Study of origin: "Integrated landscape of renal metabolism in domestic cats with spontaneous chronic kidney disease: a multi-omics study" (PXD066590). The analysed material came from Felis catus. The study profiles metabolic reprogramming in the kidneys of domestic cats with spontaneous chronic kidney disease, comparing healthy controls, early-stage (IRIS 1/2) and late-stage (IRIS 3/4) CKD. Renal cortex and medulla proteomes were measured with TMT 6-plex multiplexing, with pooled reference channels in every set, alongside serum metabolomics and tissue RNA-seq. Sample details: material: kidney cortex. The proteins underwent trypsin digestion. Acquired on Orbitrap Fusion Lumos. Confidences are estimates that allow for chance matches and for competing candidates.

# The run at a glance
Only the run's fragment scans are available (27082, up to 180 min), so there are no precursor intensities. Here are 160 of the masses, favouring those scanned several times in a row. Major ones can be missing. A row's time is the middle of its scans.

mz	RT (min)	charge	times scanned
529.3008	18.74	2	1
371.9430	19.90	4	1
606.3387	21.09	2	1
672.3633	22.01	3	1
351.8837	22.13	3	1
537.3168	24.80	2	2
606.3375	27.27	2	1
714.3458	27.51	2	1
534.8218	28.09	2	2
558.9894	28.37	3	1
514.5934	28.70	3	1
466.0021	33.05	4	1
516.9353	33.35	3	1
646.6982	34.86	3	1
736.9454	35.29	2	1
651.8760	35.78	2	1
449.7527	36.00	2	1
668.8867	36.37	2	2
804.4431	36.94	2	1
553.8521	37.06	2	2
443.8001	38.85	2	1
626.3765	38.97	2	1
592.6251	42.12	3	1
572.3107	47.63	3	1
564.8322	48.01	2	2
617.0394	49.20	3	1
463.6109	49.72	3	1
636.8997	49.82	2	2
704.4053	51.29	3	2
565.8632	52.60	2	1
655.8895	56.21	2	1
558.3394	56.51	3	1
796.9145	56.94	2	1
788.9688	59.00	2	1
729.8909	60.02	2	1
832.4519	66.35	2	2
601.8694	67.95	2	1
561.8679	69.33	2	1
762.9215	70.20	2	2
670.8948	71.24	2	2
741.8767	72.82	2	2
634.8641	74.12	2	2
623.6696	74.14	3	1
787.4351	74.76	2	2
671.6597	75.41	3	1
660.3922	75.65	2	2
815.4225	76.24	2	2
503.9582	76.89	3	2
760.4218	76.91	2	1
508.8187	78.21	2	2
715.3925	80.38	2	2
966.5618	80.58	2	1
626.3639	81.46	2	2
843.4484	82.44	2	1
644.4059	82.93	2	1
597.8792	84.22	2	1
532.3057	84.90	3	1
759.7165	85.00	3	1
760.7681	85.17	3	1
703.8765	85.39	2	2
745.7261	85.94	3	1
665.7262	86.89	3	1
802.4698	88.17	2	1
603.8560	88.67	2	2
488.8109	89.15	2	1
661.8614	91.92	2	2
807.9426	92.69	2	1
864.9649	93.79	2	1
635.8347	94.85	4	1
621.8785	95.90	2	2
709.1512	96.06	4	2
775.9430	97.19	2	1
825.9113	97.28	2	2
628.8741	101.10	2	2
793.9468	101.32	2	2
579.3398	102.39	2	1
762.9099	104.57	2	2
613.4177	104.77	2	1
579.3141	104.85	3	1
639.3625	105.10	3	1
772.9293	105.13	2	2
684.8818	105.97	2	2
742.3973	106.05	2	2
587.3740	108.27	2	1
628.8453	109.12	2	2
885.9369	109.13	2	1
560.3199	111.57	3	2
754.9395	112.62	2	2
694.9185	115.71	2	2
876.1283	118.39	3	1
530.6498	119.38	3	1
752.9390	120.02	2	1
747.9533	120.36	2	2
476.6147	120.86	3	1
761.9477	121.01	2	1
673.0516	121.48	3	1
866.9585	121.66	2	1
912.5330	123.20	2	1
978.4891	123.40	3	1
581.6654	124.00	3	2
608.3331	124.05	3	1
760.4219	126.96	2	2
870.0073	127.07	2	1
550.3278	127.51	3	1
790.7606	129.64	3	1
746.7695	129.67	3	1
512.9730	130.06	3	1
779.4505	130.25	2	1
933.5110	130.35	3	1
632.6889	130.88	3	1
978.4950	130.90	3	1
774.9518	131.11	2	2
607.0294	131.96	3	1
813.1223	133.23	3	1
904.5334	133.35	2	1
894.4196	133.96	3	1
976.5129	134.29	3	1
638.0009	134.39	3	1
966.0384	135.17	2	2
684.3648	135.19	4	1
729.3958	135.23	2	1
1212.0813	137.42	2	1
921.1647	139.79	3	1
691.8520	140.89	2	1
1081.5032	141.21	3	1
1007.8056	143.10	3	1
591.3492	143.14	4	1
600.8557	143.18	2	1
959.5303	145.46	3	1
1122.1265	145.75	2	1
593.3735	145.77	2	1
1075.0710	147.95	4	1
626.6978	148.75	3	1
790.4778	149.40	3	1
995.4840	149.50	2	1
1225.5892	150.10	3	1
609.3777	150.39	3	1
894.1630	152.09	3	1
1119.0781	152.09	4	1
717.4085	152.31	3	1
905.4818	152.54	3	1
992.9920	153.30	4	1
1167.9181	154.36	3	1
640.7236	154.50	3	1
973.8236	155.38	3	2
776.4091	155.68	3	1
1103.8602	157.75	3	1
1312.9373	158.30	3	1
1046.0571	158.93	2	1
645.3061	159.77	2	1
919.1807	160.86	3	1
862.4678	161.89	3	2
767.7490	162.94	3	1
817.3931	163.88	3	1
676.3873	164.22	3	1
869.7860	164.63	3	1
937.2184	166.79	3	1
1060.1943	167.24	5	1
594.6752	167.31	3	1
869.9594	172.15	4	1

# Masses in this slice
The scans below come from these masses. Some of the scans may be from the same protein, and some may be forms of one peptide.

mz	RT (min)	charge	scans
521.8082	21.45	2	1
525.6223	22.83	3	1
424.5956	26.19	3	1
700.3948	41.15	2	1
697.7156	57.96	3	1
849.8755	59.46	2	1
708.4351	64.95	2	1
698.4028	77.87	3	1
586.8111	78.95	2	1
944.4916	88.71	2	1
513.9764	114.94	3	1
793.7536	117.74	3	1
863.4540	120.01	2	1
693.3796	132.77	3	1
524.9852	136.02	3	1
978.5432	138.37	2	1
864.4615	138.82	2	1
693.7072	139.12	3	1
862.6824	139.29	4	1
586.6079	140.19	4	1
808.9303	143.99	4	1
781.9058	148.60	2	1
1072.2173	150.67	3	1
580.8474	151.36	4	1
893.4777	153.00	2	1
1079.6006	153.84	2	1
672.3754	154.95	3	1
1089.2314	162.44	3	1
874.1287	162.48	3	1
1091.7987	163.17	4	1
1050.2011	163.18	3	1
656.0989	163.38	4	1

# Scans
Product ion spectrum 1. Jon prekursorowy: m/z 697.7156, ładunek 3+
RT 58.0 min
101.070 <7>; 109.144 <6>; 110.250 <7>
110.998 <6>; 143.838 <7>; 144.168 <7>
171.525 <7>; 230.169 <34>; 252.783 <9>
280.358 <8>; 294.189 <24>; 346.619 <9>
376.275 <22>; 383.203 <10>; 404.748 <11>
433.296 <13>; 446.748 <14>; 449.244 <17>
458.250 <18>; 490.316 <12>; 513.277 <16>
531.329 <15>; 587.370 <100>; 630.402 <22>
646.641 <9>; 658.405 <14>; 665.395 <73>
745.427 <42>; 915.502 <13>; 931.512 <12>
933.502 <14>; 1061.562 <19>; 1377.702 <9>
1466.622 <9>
Explained peaks: y4 = 587.370; b5 = 745.427; cleaved tag = 230.169; y4++ = 294.189; b4 = 630.402; y1 = 376.275; b8 = 1061.562; b3 = 531.329; b7 = 933.502; y5 = 658.405; b7-H2O = 915.502; y2 = 433.296; y3 = 490.316; y8 = 931.512; immonium Q = 101.070
Proposed peptides:
* (+229.16)-VTTVDSTQVDGTAPGGK(+229.16) | 99%
Source protein: FERM domain-containing protein (EPB41L1, A0ABI7ZQX0)

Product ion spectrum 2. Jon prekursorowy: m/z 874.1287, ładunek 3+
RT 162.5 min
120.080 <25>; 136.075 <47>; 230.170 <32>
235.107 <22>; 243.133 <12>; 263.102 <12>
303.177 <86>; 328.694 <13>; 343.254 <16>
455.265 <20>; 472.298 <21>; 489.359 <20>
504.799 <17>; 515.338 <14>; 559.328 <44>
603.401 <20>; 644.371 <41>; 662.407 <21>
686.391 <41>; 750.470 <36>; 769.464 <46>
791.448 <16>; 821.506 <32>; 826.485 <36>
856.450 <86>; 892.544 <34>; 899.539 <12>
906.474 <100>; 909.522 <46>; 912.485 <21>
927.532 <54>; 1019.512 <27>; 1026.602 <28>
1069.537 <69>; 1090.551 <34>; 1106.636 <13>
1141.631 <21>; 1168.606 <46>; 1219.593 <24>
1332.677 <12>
Explained peaks: y2 = 303.177; y7 = 856.450; b7 = 927.532; immonium Y = 136.075; b5 = 769.464; b7-H2O = 909.522; b3 = 559.328; y5 = 644.371; b6 = 826.485; y9 = 1090.551; cleaved tag = 230.170; b8 = 1026.602; y8 = 1019.512; immonium F = 120.080; y10 = 1219.593; AY internal = 235.107; b9 = 1141.631; b2 = 472.298; b1 = 343.254; DF internal = 263.102; y11 = 1332.677; LE internal = 243.133; a7 = 899.539
Proposed peptides:
* (+229.16)-LESPLGTVDFLEAYPDILDQR | 99%
Source protein: Acyl-coenzyme A oxidase (ACOX3, A0ABI7Z2U2)

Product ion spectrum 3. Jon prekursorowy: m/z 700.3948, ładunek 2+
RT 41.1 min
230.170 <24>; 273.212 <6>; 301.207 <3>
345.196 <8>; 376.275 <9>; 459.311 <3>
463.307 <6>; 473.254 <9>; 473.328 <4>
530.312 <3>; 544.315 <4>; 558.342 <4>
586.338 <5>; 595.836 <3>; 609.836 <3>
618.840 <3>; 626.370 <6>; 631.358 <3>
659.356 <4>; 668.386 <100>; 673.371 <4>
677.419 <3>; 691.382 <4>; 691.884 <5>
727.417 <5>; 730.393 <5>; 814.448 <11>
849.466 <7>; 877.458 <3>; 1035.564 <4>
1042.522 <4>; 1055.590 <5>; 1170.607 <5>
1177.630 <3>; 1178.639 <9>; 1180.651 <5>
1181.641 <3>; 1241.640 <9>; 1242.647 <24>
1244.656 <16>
Explained peaks: cleaved tag = 230.170; y5 = 814.448; b2 = 473.254; y1 = 376.275; b1 = 345.196; y2 = 463.307; y3 = 626.370; b3 = 586.338; parent-NH3++ = 691.884; y7 = 1055.590; y4 = 727.417; parent-H2O++ = 691.382; b4 = 673.371; a3 = 558.342
Proposed peptides:
* (+229.16)-DQLSTYSK(+229.16) | 99%
Source protein: Elongation factor Ts, mitochondrial (TSFM, A0ABI7X906)
Apparently also in the isolation window: (+229.16)-ATQEAFM(+15.99)K(+229.16), 2+, precursor 700.39. Ions: b3 = 530.312; b4 = 659.356; b5 = 730.393; b6 = 877.458

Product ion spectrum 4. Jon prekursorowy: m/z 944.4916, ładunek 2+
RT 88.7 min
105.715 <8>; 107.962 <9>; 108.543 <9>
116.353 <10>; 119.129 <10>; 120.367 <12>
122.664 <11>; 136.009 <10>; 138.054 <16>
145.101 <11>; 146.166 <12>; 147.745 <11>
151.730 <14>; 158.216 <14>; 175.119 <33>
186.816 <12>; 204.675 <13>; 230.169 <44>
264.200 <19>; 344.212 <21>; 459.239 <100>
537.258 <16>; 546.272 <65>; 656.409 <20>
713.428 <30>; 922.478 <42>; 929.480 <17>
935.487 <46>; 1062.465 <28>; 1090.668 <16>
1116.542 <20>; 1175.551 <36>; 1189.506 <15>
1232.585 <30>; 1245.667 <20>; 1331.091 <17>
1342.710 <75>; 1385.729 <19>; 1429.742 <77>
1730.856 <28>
Explained peaks: b2 = 459.239; y14 = 1429.742; y13 = 1342.710; b3 = 546.272; parent-H2O++ = 935.487; cleaved tag = 230.169; b9 = 1175.551; y1 = 175.119; y7 = 713.428; b10 = 1232.585; b8 = 1062.465; b1 = 344.212; y6 = 656.409; y12 = 1245.667
Proposed peptides:
* (+229.16)-NDSPC(+57.02)GTTIGPILASR | 99%
Source protein: Aspartyl aminopeptidase (DNPEP, A0ABI7XXC0)

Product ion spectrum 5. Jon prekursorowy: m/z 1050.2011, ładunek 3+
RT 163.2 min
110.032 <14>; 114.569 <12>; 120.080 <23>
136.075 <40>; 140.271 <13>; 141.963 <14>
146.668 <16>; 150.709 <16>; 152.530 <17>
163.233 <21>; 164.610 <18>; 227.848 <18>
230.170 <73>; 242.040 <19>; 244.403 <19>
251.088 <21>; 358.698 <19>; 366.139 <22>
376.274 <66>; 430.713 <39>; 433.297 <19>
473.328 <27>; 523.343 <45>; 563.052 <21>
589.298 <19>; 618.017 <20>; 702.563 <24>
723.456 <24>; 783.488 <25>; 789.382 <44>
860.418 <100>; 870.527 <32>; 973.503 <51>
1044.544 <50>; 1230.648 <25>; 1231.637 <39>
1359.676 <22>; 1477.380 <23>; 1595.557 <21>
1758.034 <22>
Explained peaks: b6 = 860.418; cleaved tag = 230.170; y1 = 376.274; b7 = 973.503; b8 = 1044.544; y2 = 523.343; b5 = 789.382; y5 = 870.527; y9 = 1230.648; y4 = 723.456; immonium F = 120.080; b3 = 589.298
Proposed peptides:
* (+229.16)-EETAEALAAGADIGGFSVGGMDFSLFK(+229.16) | 90%
Source protein: UDP-glucose glycoprotein glucosyltransferase 1 (UGGT1, A0ABI7YAP5)

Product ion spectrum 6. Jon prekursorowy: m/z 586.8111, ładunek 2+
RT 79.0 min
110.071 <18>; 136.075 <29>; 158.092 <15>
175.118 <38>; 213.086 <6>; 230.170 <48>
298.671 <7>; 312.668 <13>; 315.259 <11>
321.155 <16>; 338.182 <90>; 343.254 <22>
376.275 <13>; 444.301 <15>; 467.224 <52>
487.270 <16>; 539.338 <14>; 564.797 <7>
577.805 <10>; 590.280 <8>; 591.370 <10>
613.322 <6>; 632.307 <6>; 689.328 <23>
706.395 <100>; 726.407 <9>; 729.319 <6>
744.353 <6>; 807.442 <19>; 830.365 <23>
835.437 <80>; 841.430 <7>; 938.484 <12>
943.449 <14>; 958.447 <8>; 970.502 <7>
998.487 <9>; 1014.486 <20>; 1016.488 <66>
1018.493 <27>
Explained peaks: b4 = 706.395; y2 = 338.182; b5 = 835.437; y3 = 467.224; cleaved tag = 230.170; y1 = 175.118; immonium Y = 136.075; y6 = 830.365; b1 = 343.254; a5 = 807.442; y2-NH3 = 321.155; b2 = 444.301; y1-NH3 = 158.092; a1 = 315.259; parent-H2O++ = 577.805; b3 = 591.370; y5 = 729.319
Proposed peptides:
* (+229.16)-LTFDEYR | 99%
Source protein: Annexin (ANXA3, A0ABI7ZDA7)

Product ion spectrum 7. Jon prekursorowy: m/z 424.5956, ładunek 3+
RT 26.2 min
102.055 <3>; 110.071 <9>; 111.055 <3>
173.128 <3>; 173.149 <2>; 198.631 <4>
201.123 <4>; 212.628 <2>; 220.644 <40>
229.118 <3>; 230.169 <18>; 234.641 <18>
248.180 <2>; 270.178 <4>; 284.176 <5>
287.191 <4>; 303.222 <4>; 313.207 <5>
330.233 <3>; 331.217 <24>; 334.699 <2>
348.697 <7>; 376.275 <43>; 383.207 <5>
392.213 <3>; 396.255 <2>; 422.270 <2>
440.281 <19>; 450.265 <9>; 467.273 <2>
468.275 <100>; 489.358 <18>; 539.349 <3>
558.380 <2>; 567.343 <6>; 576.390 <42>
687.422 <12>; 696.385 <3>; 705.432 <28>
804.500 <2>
Explained peaks: b2 = 468.275; y1 = 376.275; y3 = 576.390; y4 = 705.432; b1 = 331.217; a2 = 440.281; b2++ = 234.641; cleaved tag = 230.169; y2 = 489.358; y4-H2O = 687.422; b2-H2O = 450.265; immonium H = 110.071; b4++ = 348.697; b3 = 567.343; b3++ = 284.176; b5-H2O++ = 383.207; a1 = 303.222; SL internal = 201.123; b5++ = 392.213; SL-CO internal = 173.128; b4 = 696.385; a3 = 539.349; immonium E = 102.055; VE internal = 229.118; y5 = 804.500; y3-H2O = 558.380
Proposed peptides:
* (+229.16)-THVESLK(+229.16) | 99%
Source protein: Acyl-coenzyme A oxidase (ACOX3, A0ABI7Z2U2)

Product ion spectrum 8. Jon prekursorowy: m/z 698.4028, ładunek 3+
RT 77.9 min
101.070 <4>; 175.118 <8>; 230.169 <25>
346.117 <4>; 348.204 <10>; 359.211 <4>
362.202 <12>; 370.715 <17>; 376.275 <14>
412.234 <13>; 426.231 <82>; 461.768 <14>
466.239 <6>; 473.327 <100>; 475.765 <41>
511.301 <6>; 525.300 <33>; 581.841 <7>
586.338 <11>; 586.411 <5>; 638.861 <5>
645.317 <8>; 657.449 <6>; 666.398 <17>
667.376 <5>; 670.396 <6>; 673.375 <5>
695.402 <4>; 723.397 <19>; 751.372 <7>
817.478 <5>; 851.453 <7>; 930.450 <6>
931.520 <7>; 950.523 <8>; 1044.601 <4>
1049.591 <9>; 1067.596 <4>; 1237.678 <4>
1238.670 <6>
Explained peaks: y2 = 473.327; b5++ = 426.231; b6++ = 475.765; b7++ = 525.300; cleaved tag = 230.169; b4 = 723.397; y1 = 376.275; b4++ = 362.202; b3 = 586.338; b7 = 1049.591; b6 = 950.523; y6 = 931.520; b8++ = 581.841; b5 = 851.453; y4 = 657.449; y3 = 586.411; b9++ = 638.861; y5 = 817.478; y7 = 1044.601; NC(+57.02)A internal = 346.117; immonium Q = 101.070; a4 = 695.402
Proposed peptides:
* (+229.16)-IQDHQVVINC(+57.02)AIPK(+229.16) | 99%
Source protein: WH1 domain-containing protein (SCAF4, A0ABI7WMZ6)
Apparently also in the isolation window: (+229.16)-WNDGLDQYR, 2+, precursor 698.35. Ions: y1 = 175.118; y3 = 466.239; b3 = 645.317; y6 = 751.372; b6 = 930.450

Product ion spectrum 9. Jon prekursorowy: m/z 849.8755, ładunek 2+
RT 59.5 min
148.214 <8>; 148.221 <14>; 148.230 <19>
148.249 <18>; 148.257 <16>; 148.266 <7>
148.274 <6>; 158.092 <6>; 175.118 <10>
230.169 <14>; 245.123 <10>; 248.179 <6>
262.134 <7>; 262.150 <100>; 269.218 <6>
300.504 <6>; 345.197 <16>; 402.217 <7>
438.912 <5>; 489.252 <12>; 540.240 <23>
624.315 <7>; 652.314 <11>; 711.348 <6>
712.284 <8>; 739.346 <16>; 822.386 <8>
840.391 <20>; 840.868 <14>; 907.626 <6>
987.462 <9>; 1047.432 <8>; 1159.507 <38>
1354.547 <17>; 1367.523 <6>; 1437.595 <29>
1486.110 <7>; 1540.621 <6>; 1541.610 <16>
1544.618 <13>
Explained peaks: y2 = 262.150; b9 = 1159.507; b11 = 1437.595; y4 = 540.240; b6 = 840.391; y12 = 1354.547; b5 = 739.346; b1 = 345.197; parent-H2O++ = 840.868; cleaved tag = 230.169; b3 = 489.252; b4 = 652.314; y1 = 175.118; y2-NH3 = 245.123; b7 = 987.462; y6 = 712.284; b6-H2O = 822.386; y9 = 1047.432; a4 = 624.315; b2 = 402.217; a5 = 711.348; y1-NH3 = 158.092
Proposed peptides:
* (+229.16)-DGSYSTFGDYDSR | 99%
Source protein: Pregnancy zone protein-like (PZP, A0ABI7YCX2)

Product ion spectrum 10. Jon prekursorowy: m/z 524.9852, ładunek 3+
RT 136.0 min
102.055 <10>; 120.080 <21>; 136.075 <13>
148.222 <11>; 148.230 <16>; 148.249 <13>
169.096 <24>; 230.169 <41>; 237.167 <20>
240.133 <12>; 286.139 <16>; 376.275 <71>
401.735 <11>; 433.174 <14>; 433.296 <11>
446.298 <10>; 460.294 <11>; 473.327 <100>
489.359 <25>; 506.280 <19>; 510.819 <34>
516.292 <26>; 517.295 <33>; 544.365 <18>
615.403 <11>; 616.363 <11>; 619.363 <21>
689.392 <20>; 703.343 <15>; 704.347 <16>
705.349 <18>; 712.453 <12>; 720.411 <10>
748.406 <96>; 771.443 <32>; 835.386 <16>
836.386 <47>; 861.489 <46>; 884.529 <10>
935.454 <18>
Explained peaks: y2 = 473.327; b4 = 748.406; y1 = 376.275; b5 = 861.489; cleaved tag = 230.169; PA internal = 169.096; b3 = 619.363; immonium F = 120.080; y2++ = 237.167; b2 = 506.280; y3 = 544.365; PAA internal = 240.133; y5 = 712.453; y4 = 615.403; immonium E = 102.055; a4 = 720.411
Proposed peptides:
* (+229.16)-FEIELPAAPK(+229.16) | 99%
Source protein: Regulator of MON1-CCZ1 (RMC1, A0ABI7WIE5)

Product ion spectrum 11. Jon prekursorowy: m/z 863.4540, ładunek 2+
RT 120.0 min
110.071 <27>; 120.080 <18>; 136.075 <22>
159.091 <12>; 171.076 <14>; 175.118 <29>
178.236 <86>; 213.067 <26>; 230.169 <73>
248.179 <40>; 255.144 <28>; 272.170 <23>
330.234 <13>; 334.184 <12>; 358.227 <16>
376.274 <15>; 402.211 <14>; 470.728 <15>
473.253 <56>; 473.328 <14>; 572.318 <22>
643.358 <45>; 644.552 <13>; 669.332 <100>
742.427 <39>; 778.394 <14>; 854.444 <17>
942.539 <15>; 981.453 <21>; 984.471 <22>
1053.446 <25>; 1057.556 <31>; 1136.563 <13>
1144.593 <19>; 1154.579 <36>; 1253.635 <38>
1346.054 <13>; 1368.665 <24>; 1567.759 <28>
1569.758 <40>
Explained peaks: y5 = 669.332; cleaved tag = 230.169; b2 = 473.253; b4 = 643.358; b5 = 742.427; y11 = 1253.635; y10 = 1154.579; b8 = 1057.556; y1 = 175.118; y2-NH3 = 255.144; y12 = 1368.665; y2 = 272.170; immonium Y = 136.075; y8 = 984.471; b3 = 572.318; b9 = 1144.593; immonium F = 120.080; parent-H2O++ = 854.444; b1 = 358.227; b7 = 942.539; y3-NH3 = 402.211; a1 = 330.234; y10-H2O = 1136.563
Proposed peptides:
* (+229.16)-QDVAVISDSYFPR | 99%
Source protein: Laminin subunit gamma 1 (LAMC1, A0ABI7WDT1)

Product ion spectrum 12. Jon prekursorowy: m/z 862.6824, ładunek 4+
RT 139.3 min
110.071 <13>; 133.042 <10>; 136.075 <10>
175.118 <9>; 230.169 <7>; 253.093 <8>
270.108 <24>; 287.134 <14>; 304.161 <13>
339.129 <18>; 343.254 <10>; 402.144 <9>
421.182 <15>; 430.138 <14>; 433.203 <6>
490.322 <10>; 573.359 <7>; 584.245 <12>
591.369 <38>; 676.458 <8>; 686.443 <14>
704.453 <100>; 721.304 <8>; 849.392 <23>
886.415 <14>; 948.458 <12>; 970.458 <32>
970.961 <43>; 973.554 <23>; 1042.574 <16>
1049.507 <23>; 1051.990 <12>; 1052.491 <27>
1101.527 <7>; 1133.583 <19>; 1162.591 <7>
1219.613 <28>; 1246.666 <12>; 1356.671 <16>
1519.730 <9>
Explained peaks: b4 = 704.453; y17++ isotope = 970.961; b3 = 591.369; y17++ = 970.458; y11 = 1219.613; y18++ isotope = 1052.491; PGD internal = 270.108; b7 = 973.554; y9 = 1049.507; y7 = 849.392; b8 = 1133.583; y12 = 1356.671; PAHD internal = 421.182; PGDC(+57.02) internal = 430.138; y15++ = 886.415; y2-NH3 = 287.134; b4-H2O = 686.443; immonium H = 110.071; y2 = 304.161; PAHDY internal = 584.245; y8 = 948.458; b9 = 1246.666; y18++ = 1051.990; b1 = 343.254; immonium Y = 136.075; b2 = 490.322; immonium C(cam) = 133.042; y13 = 1519.730; y1 = 175.118; HD internal = 253.093; PAHDYH internal = 721.304; a4 = 676.458; b3-H2O = 573.359; cleaved tag = 230.169; y10 = 1162.591; y19++ = 1101.527; y3 = 433.203
Proposed peptides:
* (+229.16)-IFTLPGDC(+57.02)LVYPAHDYHGLTVSTVEEER | 99%
Source protein: Metallo-beta-lactamase domain-containing protein (ETHE1, A0ABI7Z1N7)

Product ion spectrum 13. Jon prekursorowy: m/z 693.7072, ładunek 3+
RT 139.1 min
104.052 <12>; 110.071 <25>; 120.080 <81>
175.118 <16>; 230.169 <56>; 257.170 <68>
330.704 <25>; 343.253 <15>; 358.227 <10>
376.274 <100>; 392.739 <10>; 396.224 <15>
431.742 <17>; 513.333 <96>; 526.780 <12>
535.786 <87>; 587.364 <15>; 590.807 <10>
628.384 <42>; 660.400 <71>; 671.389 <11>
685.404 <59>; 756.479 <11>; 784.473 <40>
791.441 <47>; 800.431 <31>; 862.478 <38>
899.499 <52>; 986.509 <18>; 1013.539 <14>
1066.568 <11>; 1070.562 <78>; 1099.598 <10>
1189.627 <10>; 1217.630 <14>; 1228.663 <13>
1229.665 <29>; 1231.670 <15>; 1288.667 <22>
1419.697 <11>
Explained peaks: y1 = 376.274; y2 = 513.333; immonium F = 120.080; b9 = 1070.562; y3 = 660.400; y2++ = 257.170; b5 = 685.404; cleaved tag = 230.169; b7 = 899.499; y4 = 791.441; b4 = 628.384; b6 = 784.473; y5 = 862.478; immonium H = 110.071; y3++ = 330.704; b11 = 1288.667; y5++ = 431.742; y4++ = 396.224; b1 = 343.253; b10 = 1217.630; b8 = 1013.539; immonium M = 104.052; b12 = 1419.697; y7 = 1066.568; a6 = 756.479; y8++ = 590.807
Proposed peptides:
* (+229.16)-LGLN(+0.98)GVDNGFAMFHK(+229.16) | 95%
Source protein: Acyl-coenzyme A oxidase (ACOX3, A0ABI7Z2U2)

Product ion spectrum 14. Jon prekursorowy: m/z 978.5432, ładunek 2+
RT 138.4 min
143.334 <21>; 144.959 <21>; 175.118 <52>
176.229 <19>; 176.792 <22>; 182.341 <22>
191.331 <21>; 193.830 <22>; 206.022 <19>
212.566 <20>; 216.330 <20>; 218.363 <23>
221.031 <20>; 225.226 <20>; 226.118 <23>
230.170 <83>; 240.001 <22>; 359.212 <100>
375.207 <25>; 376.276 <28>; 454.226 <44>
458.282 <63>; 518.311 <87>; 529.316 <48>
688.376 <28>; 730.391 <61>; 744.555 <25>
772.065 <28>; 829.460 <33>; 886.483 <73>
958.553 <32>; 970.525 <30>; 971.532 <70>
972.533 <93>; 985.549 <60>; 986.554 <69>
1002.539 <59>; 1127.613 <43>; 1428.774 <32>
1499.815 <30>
Explained peaks: b1 = 359.212; y4 = 518.311; cleaved tag = 230.170; b7 = 886.483; y8 = 971.532; b8 isotope = 986.554; b2 = 458.282; b5 = 730.391; b8 = 985.549; y1 = 175.118; b3 = 529.316; PLQD internal = 454.226; y10 = 1127.613; b6 = 829.460
Proposed peptides:
* (+229.16)-EVASNVGVPLQDLMVR | 99%
Source protein: Aspartyl aminopeptidase (DNPEP, A0ABI7XXC0)

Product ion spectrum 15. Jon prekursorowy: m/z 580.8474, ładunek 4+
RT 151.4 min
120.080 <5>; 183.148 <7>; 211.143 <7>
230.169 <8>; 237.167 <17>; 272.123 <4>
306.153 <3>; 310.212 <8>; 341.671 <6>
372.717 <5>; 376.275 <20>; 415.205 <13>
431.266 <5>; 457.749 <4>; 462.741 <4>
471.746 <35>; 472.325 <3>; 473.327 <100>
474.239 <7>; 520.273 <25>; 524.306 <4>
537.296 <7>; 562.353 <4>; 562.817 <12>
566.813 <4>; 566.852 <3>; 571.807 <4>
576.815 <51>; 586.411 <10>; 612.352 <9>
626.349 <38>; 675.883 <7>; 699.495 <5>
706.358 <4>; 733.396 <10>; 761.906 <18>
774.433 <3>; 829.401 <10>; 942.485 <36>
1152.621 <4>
Explained peaks: y2 = 473.327; b8++ = 576.815; b9++ = 626.349; b6 = 942.485; b6++ = 471.746; b7++ = 520.273; y1 = 376.275; b12++ = 761.906; y2++ = 237.167; b5++ = 415.205; y3 = 586.411; b11++ = 733.396; b5 = 829.401; PIV internal = 310.212; cleaved tag = 230.169; LP-CO internal = 183.148; b2 = 474.239; LP internal = 211.143; b10++ = 675.883; b4++ = 341.671; immonium F = 120.080; y4 = 699.495; b8 = 1152.621; b6-H2O++ = 462.741; VDG internal = 272.123; PIVVD internal = 524.306; b3++ = 306.153
Proposed peptides:
* (+229.16)-EN(+0.98)HAFLPIVVDGVLLPK(+229.16) | 95%
Source protein: Carboxylic ester hydrolase (CES-K1, Q766D7)

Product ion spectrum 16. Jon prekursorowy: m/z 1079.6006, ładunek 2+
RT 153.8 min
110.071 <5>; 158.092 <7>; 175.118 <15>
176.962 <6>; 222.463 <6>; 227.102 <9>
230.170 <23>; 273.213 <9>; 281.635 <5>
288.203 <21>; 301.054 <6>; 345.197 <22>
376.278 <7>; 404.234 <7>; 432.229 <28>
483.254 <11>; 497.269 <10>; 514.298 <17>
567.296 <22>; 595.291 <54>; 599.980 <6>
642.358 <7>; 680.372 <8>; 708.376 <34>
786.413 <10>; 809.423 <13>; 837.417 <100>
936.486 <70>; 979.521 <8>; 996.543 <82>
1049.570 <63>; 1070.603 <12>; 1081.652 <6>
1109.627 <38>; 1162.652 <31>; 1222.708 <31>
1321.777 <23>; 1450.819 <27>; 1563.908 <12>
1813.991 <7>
Explained peaks: b5 = 837.417; y9 = 996.543; b6 = 936.486; b7 = 1049.570; b3 = 595.291; y10 = 1109.627; b4 = 708.376; b8 = 1162.652; y11 = 1222.708; b2 = 432.229; y13 = 1450.819; y12 = 1321.777; cleaved tag = 230.170; a3 = 567.296; b1 = 345.197; y2 = 288.203; y4 = 514.298; y1 = 175.118; a5 = 809.423; parent-H2O++ = 1070.603; y14 = 1563.908; PLGSQ internal = 483.254; y7 = 786.413; y4-NH3 = 497.269; PE internal = 227.102; y9-NH3 = 979.521; y5 = 642.358; a2 = 404.234; y16 = 1813.991; y1-NH3 = 158.092
Proposed peptides:
* (+229.16)-DSYIEVLLPLGSQPELR | 99%
Source protein: HotDog ACOT-type domain-containing protein (ACOT9, A0ABI7VY20)

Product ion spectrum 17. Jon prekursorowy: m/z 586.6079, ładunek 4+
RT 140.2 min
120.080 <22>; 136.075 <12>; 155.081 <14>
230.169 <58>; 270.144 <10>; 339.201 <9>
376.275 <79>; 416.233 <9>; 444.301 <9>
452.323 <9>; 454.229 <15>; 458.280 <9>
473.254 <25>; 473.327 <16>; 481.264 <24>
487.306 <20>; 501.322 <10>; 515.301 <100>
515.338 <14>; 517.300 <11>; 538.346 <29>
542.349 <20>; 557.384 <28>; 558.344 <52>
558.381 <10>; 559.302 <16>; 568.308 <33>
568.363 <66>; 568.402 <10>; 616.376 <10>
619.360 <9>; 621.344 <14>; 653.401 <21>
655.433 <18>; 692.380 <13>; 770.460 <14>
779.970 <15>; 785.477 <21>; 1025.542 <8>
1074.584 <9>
Explained peaks: y1 = 376.275; cleaved tag = 230.169; y6++ = 538.346; b3 = 557.384; b5 = 785.477; y8++ = 653.401; y11++ = 779.970; y5-NH3++ = 501.322; y4++ = 452.323; b2 = 444.301
Proposed peptides:
* (+229.16)-TLLPMPGVMVGDIGK(+229.16)K(+229.16) | 90%
Source protein: Acyl-coenzyme A oxidase (ACOX3, A0ABI7Z2U2)

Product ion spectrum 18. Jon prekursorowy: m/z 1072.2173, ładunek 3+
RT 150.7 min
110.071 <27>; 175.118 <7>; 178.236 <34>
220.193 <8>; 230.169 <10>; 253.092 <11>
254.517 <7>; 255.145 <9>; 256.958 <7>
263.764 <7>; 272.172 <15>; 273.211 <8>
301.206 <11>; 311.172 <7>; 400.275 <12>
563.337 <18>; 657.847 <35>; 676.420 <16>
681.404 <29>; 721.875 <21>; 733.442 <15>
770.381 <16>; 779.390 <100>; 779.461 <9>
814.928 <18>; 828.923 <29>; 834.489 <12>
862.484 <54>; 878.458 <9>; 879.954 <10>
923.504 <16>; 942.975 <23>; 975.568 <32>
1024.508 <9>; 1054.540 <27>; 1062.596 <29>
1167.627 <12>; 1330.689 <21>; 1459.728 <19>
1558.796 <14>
Explained peaks: b12++ = 779.390; b6 = 862.484; b10++ = 657.847; b7 = 975.568; b13++ = 828.923; y6 = 681.404; b8 = 1062.596; immonium H = 110.071; y9 = 1054.540; b15++ = 942.975; y11 = 1330.689; b11++ = 721.875; y12 = 1459.728; b3 = 563.337; b4 = 676.420; y8 = 923.504; b12-H2O++ = 770.381; b5 = 733.442; y2 = 272.172; y13 = 1558.796; b2 = 400.275; y10 = 1167.627; a6 = 834.489; HD internal = 253.092; b1 = 301.206; cleaved tag = 230.169; b14++ = 878.458; y2-NH3 = 255.145; b16++ = 1024.508; a1 = 273.211; PNV internal = 311.172; y1 = 175.118
Proposed peptides:
* (+229.16)-AVYLGELSHDQDVVEYIMNQPNVVPR | 99%
Source protein: UDP-glucose glycoprotein glucosyltransferase 1 (UGGT1, A0ABI7YAP5)

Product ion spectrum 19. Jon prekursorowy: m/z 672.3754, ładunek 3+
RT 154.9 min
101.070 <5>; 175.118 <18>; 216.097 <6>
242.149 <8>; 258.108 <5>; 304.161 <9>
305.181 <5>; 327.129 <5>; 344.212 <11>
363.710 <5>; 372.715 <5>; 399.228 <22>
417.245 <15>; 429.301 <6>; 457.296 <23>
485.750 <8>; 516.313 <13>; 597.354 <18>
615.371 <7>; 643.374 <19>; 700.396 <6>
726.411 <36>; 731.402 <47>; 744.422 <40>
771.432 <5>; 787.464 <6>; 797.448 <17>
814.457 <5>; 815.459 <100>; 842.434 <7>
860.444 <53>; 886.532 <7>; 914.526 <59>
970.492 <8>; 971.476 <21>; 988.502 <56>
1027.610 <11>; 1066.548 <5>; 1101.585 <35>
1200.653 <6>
Explained peaks: b5 = 815.459; b6 = 914.526; y8 = 988.502; y7 = 860.444; y6 = 731.402; b4 = 744.422; b4-H2O = 726.411; y9 = 1101.585; b2 = 457.296; y8-NH3 = 971.476; b3 = 643.374; y1 = 175.118; b5-H2O = 797.448; y3 = 417.245; y4 = 516.313; b7 = 1027.610; b1 = 344.212; y2 = 304.161; y8-H2O = 970.492; y8-H2O++ = 485.750; LQ internal = 242.149; y7-H2O = 842.434; a6 = 886.532; a5 = 787.464; a2 = 429.301; y10 = 1200.653; SQ internal = 216.097; QE internal = 258.108; immonium Q = 101.070
Proposed peptides:
* (+229.16)-NLWTAVLQESQVLER | 99%
Source protein: Acyl-coenzyme A oxidase (ACOX3, A0ABI7Z2U2)

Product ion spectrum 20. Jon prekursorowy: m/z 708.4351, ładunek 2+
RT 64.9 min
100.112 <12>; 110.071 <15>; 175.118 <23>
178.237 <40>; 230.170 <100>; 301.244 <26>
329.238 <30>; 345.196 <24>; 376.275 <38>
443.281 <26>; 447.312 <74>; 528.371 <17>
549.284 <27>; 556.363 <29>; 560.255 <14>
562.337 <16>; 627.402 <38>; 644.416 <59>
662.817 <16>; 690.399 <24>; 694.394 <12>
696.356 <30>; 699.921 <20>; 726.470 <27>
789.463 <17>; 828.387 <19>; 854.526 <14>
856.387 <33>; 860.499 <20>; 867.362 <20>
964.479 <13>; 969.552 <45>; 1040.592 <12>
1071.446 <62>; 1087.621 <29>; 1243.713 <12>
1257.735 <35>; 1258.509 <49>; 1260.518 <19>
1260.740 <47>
Explained peaks: cleaved tag = 230.170; y2 = 447.312; b7 = 969.552; b4 = 627.402; y1 = 376.275; b1 = 329.238; b3 = 556.363; y8 = 1087.621; b5 = 726.470; b2 = 443.281; a1 = 301.244; y4 = 690.399; y6 = 860.499; parent-NH3++ = 699.921; a3 = 528.371; y5 = 789.463; y3 = 562.337; b6 = 854.526; b8 = 1040.592
Proposed peptides:
* (+229.16)-VNLAVQDAK(+229.16) | 99%
Source protein: Aldehyde dehydrogenase domain-containing protein (ALDH9A1, A0ABI7W1M2)

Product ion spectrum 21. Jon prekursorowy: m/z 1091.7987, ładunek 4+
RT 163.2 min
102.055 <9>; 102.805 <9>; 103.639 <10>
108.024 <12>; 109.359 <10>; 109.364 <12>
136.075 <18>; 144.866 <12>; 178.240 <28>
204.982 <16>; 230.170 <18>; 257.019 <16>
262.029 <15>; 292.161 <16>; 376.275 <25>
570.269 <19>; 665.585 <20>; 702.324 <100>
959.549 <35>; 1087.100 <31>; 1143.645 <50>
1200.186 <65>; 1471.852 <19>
Explained peaks: b4 = 702.324; y22++ = 1200.186; y21++ = 1143.645; y20++ = 1087.100; b3-NH3 = 570.269; immonium Y = 136.075; cleaved tag = 230.170; immonium E = 102.055
Proposed peptides:
* (+229.16)-NENDPNC(+57.02)TYEGDNNVLLQQTSGYLLGLLELRLQGGAR | 60%
Source protein: Acyl-coenzyme A oxidase (ACOX3, A0ABI7Z2U2), if the peptide is right

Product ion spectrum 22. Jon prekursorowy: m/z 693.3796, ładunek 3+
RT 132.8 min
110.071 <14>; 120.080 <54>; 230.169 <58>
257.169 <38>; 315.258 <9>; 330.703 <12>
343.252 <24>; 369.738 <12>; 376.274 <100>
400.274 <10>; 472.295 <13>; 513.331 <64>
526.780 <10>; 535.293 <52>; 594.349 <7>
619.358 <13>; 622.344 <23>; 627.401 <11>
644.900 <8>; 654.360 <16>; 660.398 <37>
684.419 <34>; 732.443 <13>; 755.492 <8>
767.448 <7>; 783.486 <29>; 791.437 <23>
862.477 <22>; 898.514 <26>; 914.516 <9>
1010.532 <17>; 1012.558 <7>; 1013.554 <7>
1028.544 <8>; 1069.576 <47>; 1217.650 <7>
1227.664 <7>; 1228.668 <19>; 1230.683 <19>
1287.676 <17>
Relative to scan 13, this peptide measures about 0.98 Da lighter. Recurring here: scan 13's b1, y1, y2, y2++, y3, y3++, y4 and y5. Shifted by that mass: that scan's b4 to 627.401, b5 to 684.419, b6 to 783.486, b7 to 898.514, b8 to 1012.558.
Explained peaks: y1 = 376.274; y2 = 513.331; cleaved tag = 230.169; immonium F = 120.080; b9 = 1069.576; y2++ = 257.169; y3 = 660.398; b5 = 684.419; b6 = 783.486; b7 = 898.514; b1 = 343.252; y4 = 791.437; y5 = 862.477; b11 = 1287.676; immonium H = 110.071; y3++ = 330.703; b4 = 627.401; b2 = 400.274; a1 = 315.258; a6 = 755.492; b8 isotope = 1013.554; b8 = 1012.558
Proposed peptides:
* (+229.16)-LGLNGVDNGFAMFHK(+229.16) | 99%
Source protein: Acyl-coenzyme A oxidase (ACOX3, A0ABI7Z2U2)

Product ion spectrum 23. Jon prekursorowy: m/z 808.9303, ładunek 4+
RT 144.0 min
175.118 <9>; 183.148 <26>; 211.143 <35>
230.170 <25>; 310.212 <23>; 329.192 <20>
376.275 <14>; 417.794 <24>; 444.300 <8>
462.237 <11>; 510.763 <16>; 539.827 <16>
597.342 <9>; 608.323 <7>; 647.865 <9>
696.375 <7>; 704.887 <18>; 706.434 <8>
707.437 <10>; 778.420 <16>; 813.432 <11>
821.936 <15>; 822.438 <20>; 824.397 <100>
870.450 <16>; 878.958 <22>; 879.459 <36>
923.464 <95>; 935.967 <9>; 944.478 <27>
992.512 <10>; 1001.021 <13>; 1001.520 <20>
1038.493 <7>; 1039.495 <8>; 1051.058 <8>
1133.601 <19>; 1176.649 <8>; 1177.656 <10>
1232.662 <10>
Explained peaks: b5 = 824.397; b6 = 923.464; y11++ isotope = 879.459; PL internal = 211.143; y12++ = 944.478; PL-CO internal = 183.148; cleaved tag = 230.170; y3++ = 417.794; VPL internal = 310.212; y11++ = 878.958; y13++ isotope = 1001.520; y10++ isotope = 822.438; b8 = 1133.601; y8++ = 704.887; y5++ = 539.827; y9++ = 778.420; y11-NH3++ = 870.450; y10++ = 821.936; y1 = 376.275; y13++ = 1001.021; y6-NH3 isotope = 1177.656; b9 = 1232.662; y13-NH3++ = 992.512; y12-NH3++ = 935.967; y7++ = 647.865; y6++ = 597.342; y6-NH3 = 1176.649; b3 = 608.323; y8-NH3++ = 696.375
Proposed peptides:
* (+229.16)-TYNTDVPLVLMNSFNTDEDTK(+229.16)K(+229.16) | 99%
Source protein: UTP--glucose-1-phosphate uridylyltransferase (UGP2, A0ABI7VS35)

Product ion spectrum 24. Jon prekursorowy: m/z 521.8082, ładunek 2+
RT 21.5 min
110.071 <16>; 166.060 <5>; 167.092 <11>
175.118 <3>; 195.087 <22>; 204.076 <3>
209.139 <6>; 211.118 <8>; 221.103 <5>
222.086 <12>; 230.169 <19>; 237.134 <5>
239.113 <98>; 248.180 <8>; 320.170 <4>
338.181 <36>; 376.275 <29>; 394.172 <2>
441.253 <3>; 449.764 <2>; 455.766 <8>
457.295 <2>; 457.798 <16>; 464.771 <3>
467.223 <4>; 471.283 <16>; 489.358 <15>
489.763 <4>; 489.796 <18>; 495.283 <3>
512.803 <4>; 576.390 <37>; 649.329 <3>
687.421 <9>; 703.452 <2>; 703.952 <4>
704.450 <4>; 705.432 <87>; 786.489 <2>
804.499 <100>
Against scan 7, the neutral mass is about 229.16 Da lighter. Shared peaks include that scan's y1, y2, y3, y4 and y5. Moved by the same mass: scan 7's b2 to 239.113, b3 to 338.181, b4 to 467.223.
Explained peaks: y5 = 804.499; b2 = 239.113; y4 = 705.432; y3 = 576.390; b3 = 338.181; y1 = 376.275; cleaved tag = 230.169; y6++ = 471.283; immonium H = 110.071; y2 = 489.358; y4-H2O = 687.421; a2 = 211.118; HV-CO internal = 209.139; HV internal = 237.134; b2-H2O = 221.103; b4 = 467.223; parent-H2O++ = 512.803; b3-H2O = 320.170; b6-H2O = 649.329; y5-H2O = 786.489
Proposed peptides:
* THVESLK(+229.16) | 99%
Source protein: Acyl-coenzyme A oxidase (ACOX3, A0ABI7Z2U2)

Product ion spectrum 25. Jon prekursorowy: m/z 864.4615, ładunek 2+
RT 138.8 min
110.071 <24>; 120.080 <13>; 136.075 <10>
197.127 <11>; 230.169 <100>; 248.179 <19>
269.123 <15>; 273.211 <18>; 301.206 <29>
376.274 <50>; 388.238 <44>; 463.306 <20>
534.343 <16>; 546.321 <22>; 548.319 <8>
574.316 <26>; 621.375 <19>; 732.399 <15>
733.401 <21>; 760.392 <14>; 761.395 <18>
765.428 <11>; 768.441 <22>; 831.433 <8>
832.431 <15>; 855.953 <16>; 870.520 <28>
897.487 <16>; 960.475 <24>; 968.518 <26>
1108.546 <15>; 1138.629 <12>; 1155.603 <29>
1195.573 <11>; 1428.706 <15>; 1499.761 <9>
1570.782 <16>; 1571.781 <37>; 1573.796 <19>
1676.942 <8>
Explained peaks: cleaved tag = 230.169; y1 = 376.274; b2 = 388.238; b1 = 301.206; y7 = 968.518; b3 = 574.316; b6 = 960.475; a3 = 546.321; y5 = 768.441; y2 = 463.306; y4 = 621.375; a1 = 273.211; parent-NH3++ = 855.953; y3 = 534.343; y6 = 897.487; a4 = 732.399; b4 = 760.392; immonium F = 120.080; b5 = 831.433
Proposed peptides:
* (+229.16)-ASWWAEFSASK(+229.16) | 99%
Source protein: Acyl-coenzyme A oxidase (ACOX3, A0ABI7Z2U2)

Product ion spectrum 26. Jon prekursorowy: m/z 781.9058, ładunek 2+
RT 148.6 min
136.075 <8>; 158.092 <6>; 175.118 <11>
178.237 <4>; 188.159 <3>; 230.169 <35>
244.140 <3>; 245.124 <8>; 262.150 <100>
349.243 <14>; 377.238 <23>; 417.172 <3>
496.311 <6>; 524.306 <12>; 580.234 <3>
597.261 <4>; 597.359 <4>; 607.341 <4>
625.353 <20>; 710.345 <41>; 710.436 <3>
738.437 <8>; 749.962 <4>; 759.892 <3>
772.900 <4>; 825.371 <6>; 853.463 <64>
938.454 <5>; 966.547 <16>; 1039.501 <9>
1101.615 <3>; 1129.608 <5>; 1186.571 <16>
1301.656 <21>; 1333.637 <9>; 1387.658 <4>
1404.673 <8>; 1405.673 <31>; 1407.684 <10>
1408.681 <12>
Explained peaks: y2 = 262.150; b5 = 853.463; y6 = 710.345; cleaved tag = 230.169; b1 = 377.238; b9 = 1301.656; b3 = 625.353; b6 = 966.547; y10 = 1186.571; a1 = 349.243; b2 = 524.306; y1 = 175.118; y9 = 1039.501; y2-NH3 = 245.124; immonium Y = 136.075; b4 = 738.437; y7 = 825.371; y1-NH3 = 158.092; a2 = 496.311; b7 = 1129.608; y8 = 938.454; b3-H2O = 607.341; parent-H2O++ = 772.900; a3 = 597.359; y5 = 597.261; y5-NH3 = 580.234; y2-H2O = 244.140; y4-NH3 = 417.172; a7 = 1101.615
Proposed peptides:
* (+229.16)-FFTIDLYGDSR | 99%
Source protein: Carboxylic ester hydrolase (CES-K1, Q766D7)

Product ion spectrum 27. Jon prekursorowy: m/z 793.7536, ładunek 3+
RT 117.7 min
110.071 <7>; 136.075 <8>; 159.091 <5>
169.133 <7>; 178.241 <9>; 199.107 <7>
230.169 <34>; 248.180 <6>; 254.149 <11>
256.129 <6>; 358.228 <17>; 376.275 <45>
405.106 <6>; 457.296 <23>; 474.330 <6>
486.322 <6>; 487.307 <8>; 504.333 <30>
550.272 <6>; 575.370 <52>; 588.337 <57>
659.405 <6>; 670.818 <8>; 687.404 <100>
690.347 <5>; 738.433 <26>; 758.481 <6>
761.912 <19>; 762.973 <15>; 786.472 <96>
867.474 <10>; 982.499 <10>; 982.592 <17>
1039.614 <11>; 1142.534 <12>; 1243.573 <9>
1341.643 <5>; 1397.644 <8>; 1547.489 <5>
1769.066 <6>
Explained peaks: b4 = 687.404; b5 = 786.472; b3 = 588.337; y3 = 575.370; y1 = 376.275; cleaved tag = 230.169; y2 = 504.333; y4 = 738.433; b2 = 457.296; b1 = 358.228; b7 = 982.592; y7 = 1142.534; b8 = 1039.614; PVG internal = 254.149; y6 = 982.499; y5 = 867.474; y8 = 1243.573; immonium Y = 136.075; y2-NH3 = 487.307; y10 = 1397.644; y9++ = 670.818; PT internal = 199.107; C(+57.02)DE internal = 405.106; a4 = 659.405; y2-H2O = 486.322; GPT internal = 256.129; a5 = 758.481
Proposed peptides:
* (+229.16)-QVMVVPVGPTC(+57.02)DEYAQK(+229.16) | 99%
Source protein: threonine--tRNA ligase (TARS1, A0ABI7Z6J8)

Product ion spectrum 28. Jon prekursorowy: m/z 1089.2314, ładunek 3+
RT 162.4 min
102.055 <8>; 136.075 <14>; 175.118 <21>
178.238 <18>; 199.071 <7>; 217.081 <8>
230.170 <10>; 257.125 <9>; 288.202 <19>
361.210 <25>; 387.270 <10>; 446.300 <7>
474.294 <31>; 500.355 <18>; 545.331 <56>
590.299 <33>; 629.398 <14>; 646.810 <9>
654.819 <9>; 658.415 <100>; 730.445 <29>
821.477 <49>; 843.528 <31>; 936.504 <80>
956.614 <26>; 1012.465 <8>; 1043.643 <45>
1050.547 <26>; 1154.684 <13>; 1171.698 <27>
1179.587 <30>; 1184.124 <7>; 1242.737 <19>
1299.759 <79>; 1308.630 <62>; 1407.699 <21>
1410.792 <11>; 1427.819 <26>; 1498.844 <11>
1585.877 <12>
Explained peaks: b4 = 658.415; b6 = 936.504; y12 = 1299.759; b9 = 1308.630; b3 = 545.331; b5 = 821.477; y9 = 1043.643; b2 = 474.294; y7 = 843.528; b8 = 1179.587; y6 = 730.445; y10 = 1171.698; y8 = 956.614; y13 = 1427.819; b7 = 1050.547; b1 = 361.210; b10 = 1407.699; y1 = 175.118; y2 = 288.202; y11 = 1242.737; y4 = 500.355; immonium Y = 136.075; y5 = 629.398; y10-NH3 = 1154.684; y15 = 1585.877; y13-NH3 = 1410.792; y14 = 1498.844; cleaved tag = 230.170; y3 = 387.270; AQG internal = 257.125; SE internal = 217.081; immonium E = 102.055; SE-H2O internal = 199.071; a2 = 446.300
Proposed peptides:
* (+229.16)-MIALYDNEEVGSESAQGAQSLLTELVLR | 99%
Source protein: Aspartyl aminopeptidase (DNPEP, A0ABI7XXC0)

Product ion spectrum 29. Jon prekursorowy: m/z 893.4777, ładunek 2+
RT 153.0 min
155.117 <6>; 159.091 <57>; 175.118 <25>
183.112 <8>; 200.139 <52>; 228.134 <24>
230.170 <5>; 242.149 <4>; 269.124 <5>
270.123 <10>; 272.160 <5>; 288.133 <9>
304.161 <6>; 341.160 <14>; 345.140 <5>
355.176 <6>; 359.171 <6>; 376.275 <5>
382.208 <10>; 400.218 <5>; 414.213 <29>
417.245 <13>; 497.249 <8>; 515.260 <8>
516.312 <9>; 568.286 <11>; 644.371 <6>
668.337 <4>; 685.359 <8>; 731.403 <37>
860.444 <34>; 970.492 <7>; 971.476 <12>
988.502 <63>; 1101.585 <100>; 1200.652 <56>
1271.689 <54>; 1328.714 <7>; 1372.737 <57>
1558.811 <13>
Compared with scan 19, the neutral mass is about 229.16 Da lighter. The peaks in common include scan 19's y2, y3, y4, y6, y7, y8, y9 and y10. Moved by the same mass: scan 19's b2 to 228.134, b3 to 414.213, b4 to 515.260, b6 to 685.359.
Explained peaks: y9 = 1101.585; y8 = 988.502; immonium W = 159.091; y12 = 1372.737; y10 = 1200.652; y11 = 1271.689; a2 = 200.139; y6 = 731.403; y7 = 860.444; b3 = 414.213; y1 = 175.118; b2 = 228.134; WTA-H2O internal = 341.160; y13 = 1558.811; y3 = 417.245; y8-NH3 = 971.476; b5-H2O = 568.286; WT-H2O internal = 270.123; y4 = 516.312; WT internal = 288.133; b4 = 515.260; b6 = 685.359; b4-H2O = 497.249; y8-H2O = 970.492; y5 = 644.371; y2 = 304.161; WTA internal = 359.171; y3-NH3 = 400.218; TAV internal = 272.160; QES internal = 345.140; b6-NH3 = 668.337; LQ internal = 242.149
Proposed peptides:
* NLWTAVLQESQVLER | 99%
Source protein: Acyl-coenzyme A oxidase (ACOX3, A0ABI7Z2U2)

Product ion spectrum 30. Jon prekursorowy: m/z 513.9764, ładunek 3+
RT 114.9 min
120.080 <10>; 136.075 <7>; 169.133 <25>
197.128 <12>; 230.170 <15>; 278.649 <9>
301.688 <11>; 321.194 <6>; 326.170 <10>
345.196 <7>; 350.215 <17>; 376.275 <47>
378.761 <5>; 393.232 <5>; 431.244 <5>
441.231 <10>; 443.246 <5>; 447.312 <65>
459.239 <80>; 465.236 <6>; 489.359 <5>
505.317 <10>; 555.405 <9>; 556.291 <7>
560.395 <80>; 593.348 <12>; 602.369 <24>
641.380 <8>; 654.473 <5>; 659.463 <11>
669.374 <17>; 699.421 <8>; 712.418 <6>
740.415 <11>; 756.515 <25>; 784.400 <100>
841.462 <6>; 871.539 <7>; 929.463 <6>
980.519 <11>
Explained peaks: b5 = 784.400; y3 = 560.395; b2 = 459.239; y2 = 447.312; y1 = 376.275; y5 = 756.515; PV-CO internal = 169.133; b4 = 669.374; cleaved tag = 230.170; PV internal = 197.128; y4 = 659.463; b7 = 980.519; b2-H2O = 441.231; PLD internal = 326.170; a4 = 641.380; b3 = 556.291; b1 = 345.196; y6 = 871.539; y5++ = 378.761; a2 = 431.244
Proposed peptides:
* (+229.16)-DNPLDPVLAK(+229.16) | 99%
Source protein: Leucine rich repeat containing 59 (LRRC59, A0ABI8ADK7)

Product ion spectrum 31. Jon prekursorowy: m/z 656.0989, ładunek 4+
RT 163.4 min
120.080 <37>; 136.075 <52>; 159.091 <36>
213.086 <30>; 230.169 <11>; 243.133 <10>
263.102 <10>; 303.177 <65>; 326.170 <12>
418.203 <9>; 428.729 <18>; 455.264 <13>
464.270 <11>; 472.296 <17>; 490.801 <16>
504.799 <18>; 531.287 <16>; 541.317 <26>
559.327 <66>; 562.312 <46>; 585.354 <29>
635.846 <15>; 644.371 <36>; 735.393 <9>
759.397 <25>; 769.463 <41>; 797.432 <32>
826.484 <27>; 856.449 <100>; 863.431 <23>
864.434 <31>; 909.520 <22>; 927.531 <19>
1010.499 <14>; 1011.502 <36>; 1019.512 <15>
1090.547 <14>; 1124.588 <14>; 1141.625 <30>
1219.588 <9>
Explained peaks: y7 = 856.449; b3 = 559.327; y2 = 303.177; immonium Y = 136.075; b5 = 769.463; immonium F = 120.080; y5 = 644.371; b9 = 1141.625; PD internal = 213.086; b6 = 826.484; b3-H2O = 541.317; y6 = 759.397; b7-H2O = 909.520; b7 = 927.531; y7++ = 428.729; b2 = 472.296; y4 = 531.287; y8 = 1019.512; y9 = 1090.547; PDI internal = 326.170; cleaved tag = 230.169; DF internal = 263.102; LE internal = 243.133; y10 = 1219.588; y3 = 418.203
Proposed peptides:
* (+229.16)-LESPLGTVDFLEAYPDILDQR selected as M+1 | 99%
Source protein: Acyl-coenzyme A oxidase (ACOX3, A0ABI7Z2U2)

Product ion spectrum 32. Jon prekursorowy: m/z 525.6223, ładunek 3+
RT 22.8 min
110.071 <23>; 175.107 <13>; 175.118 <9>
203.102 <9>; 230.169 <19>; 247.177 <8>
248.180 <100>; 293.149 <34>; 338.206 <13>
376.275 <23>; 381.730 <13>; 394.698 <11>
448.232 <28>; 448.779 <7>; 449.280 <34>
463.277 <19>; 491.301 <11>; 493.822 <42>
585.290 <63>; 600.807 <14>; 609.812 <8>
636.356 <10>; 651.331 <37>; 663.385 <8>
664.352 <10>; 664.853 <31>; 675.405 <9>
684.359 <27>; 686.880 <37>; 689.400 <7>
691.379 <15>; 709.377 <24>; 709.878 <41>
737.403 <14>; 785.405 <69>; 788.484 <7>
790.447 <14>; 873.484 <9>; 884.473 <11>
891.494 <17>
Explained peaks: y6 = 785.405; y4 = 585.290; y4++ = 293.149; y3 = 448.232; y5 = 684.359; immonium H = 110.071; cleaved tag = 230.169; b7 = 891.494; b5 = 691.379; b6 = 790.447; y7 = 884.473; b7-H2O = 873.484; y1 = 175.118; a5 = 663.385
Proposed peptides:
* (+229.16)-TTTSAVTVHC(+57.02)LR | 99%
Source protein: Carboxylic ester hydrolase (CES-K1, Q766D7)

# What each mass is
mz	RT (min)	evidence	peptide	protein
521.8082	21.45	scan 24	THVESLK(+229.16)	ACOX3
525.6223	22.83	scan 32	(+229.16)-TTTSAVTVHC(+57.02)LR	CES-K1
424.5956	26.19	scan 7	(+229.16)-THVESLK(+229.16)	ACOX3
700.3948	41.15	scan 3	(+229.16)-DQLSTYSK(+229.16)	TSFM
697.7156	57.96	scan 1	(+229.16)-VTTVDSTQVDGTAPGGK(+229.16)	EPB41L1
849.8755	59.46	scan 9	(+229.16)-DGSYSTFGDYDSR	PZP
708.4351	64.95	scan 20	(+229.16)-VNLAVQDAK(+229.16)	ALDH9A1
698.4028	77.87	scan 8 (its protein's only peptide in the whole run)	(+229.16)-IQDHQVVINC(+57.02)AIPK(+229.16)	SCAF4 (rests on one peptide)
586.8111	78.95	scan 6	(+229.16)-LTFDEYR	ANXA3
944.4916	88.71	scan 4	(+229.16)-NDSPC(+57.02)GTTIGPILASR	DNPEP
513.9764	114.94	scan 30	(+229.16)-DNPLDPVLAK(+229.16)	LRRC59
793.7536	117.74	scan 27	(+229.16)-QVMVVPVGPTC(+57.02)DEYAQK(+229.16)	TARS1
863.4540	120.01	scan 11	(+229.16)-QDVAVISDSYFPR	LAMC1
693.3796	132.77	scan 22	(+229.16)-LGLNGVDNGFAMFHK(+229.16)	ACOX3
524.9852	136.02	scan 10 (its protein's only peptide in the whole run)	(+229.16)-FEIELPAAPK(+229.16)	RMC1 (rests on one peptide)
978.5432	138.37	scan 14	(+229.16)-EVASNVGVPLQDLMVR	DNPEP
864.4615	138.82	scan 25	(+229.16)-ASWWAEFSASK(+229.16)	ACOX3
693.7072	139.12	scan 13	(+229.16)-LGLN(+0.98)GVDNGFAMFHK(+229.16)	ACOX3
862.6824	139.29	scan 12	(+229.16)-IFTLPGDC(+57.02)LVYPAHDYHGLTVSTVEEER	ETHE1
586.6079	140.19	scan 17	(+229.16)-TLLPMPGVMVGDIGK(+229.16)K(+229.16)	ACOX3
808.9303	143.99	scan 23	(+229.16)-TYNTDVPLVLMNSFNTDEDTK(+229.16)K(+229.16)	UGP2
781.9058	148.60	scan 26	(+229.16)-FFTIDLYGDSR	CES-K1
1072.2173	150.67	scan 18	(+229.16)-AVYLGELSHDQDVVEYIMNQPNVVPR	UGGT1
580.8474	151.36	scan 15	(+229.16)-EN(+0.98)HAFLPIVVDGVLLPK(+229.16)	CES-K1
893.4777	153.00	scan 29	NLWTAVLQESQVLER	ACOX3
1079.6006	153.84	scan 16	(+229.16)-DSYIEVLLPLGSQPELR	ACOT9
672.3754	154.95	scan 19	(+229.16)-NLWTAVLQESQVLER	ACOX3
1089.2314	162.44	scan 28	(+229.16)-MIALYDNEEVGSESAQGAQSLLTELVLR	DNPEP
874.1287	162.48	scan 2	(+229.16)-LESPLGTVDFLEAYPDILDQR	ACOX3
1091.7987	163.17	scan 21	(+229.16)-NENDPNC(+57.02)TYEGDNNVLLQQTSGYLLGLLELRLQGGAR (uncertain)	ACOX3, if the peptide is right
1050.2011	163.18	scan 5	(+229.16)-EETAEALAAGADIGGFSVGGMDFSLFK(+229.16)	UGGT1
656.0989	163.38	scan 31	(+229.16)-LESPLGTVDFLEAYPDILDQR selected as M+1	ACOX3

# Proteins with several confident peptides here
- Scans 2, 7, 13, 17, 19, 22, 24, 25, 29 and 31: 6 peptides of Acyl-coenzyme A oxidase (ACOX3, A0ABI7Z2U2). These scans cover residues 235-265, 479-499 and 665-697 of its 700 residues. Scan 21 may belong here too.
- Scans 4, 14 and 28: 3 peptides of Aspartyl aminopeptidase (DNPEP, A0ABI7XXC0). These scans cover residues 312-339 and 411-442 of its 493 residues.
- Scans 5 and 18: 2 peptides of UDP-glucose glycoprotein glucosyltransferase 1 (UGGT1, A0ABI7YAP5). These scans cover residues 669-694 and 836-862 of its 1556 residues.
- Scans 15, 26 and 32: 3 peptides of Carboxylic ester hydrolase (CES-K1, Q766D7). These scans cover residues 276-287 and 303-330 of its 566 residues.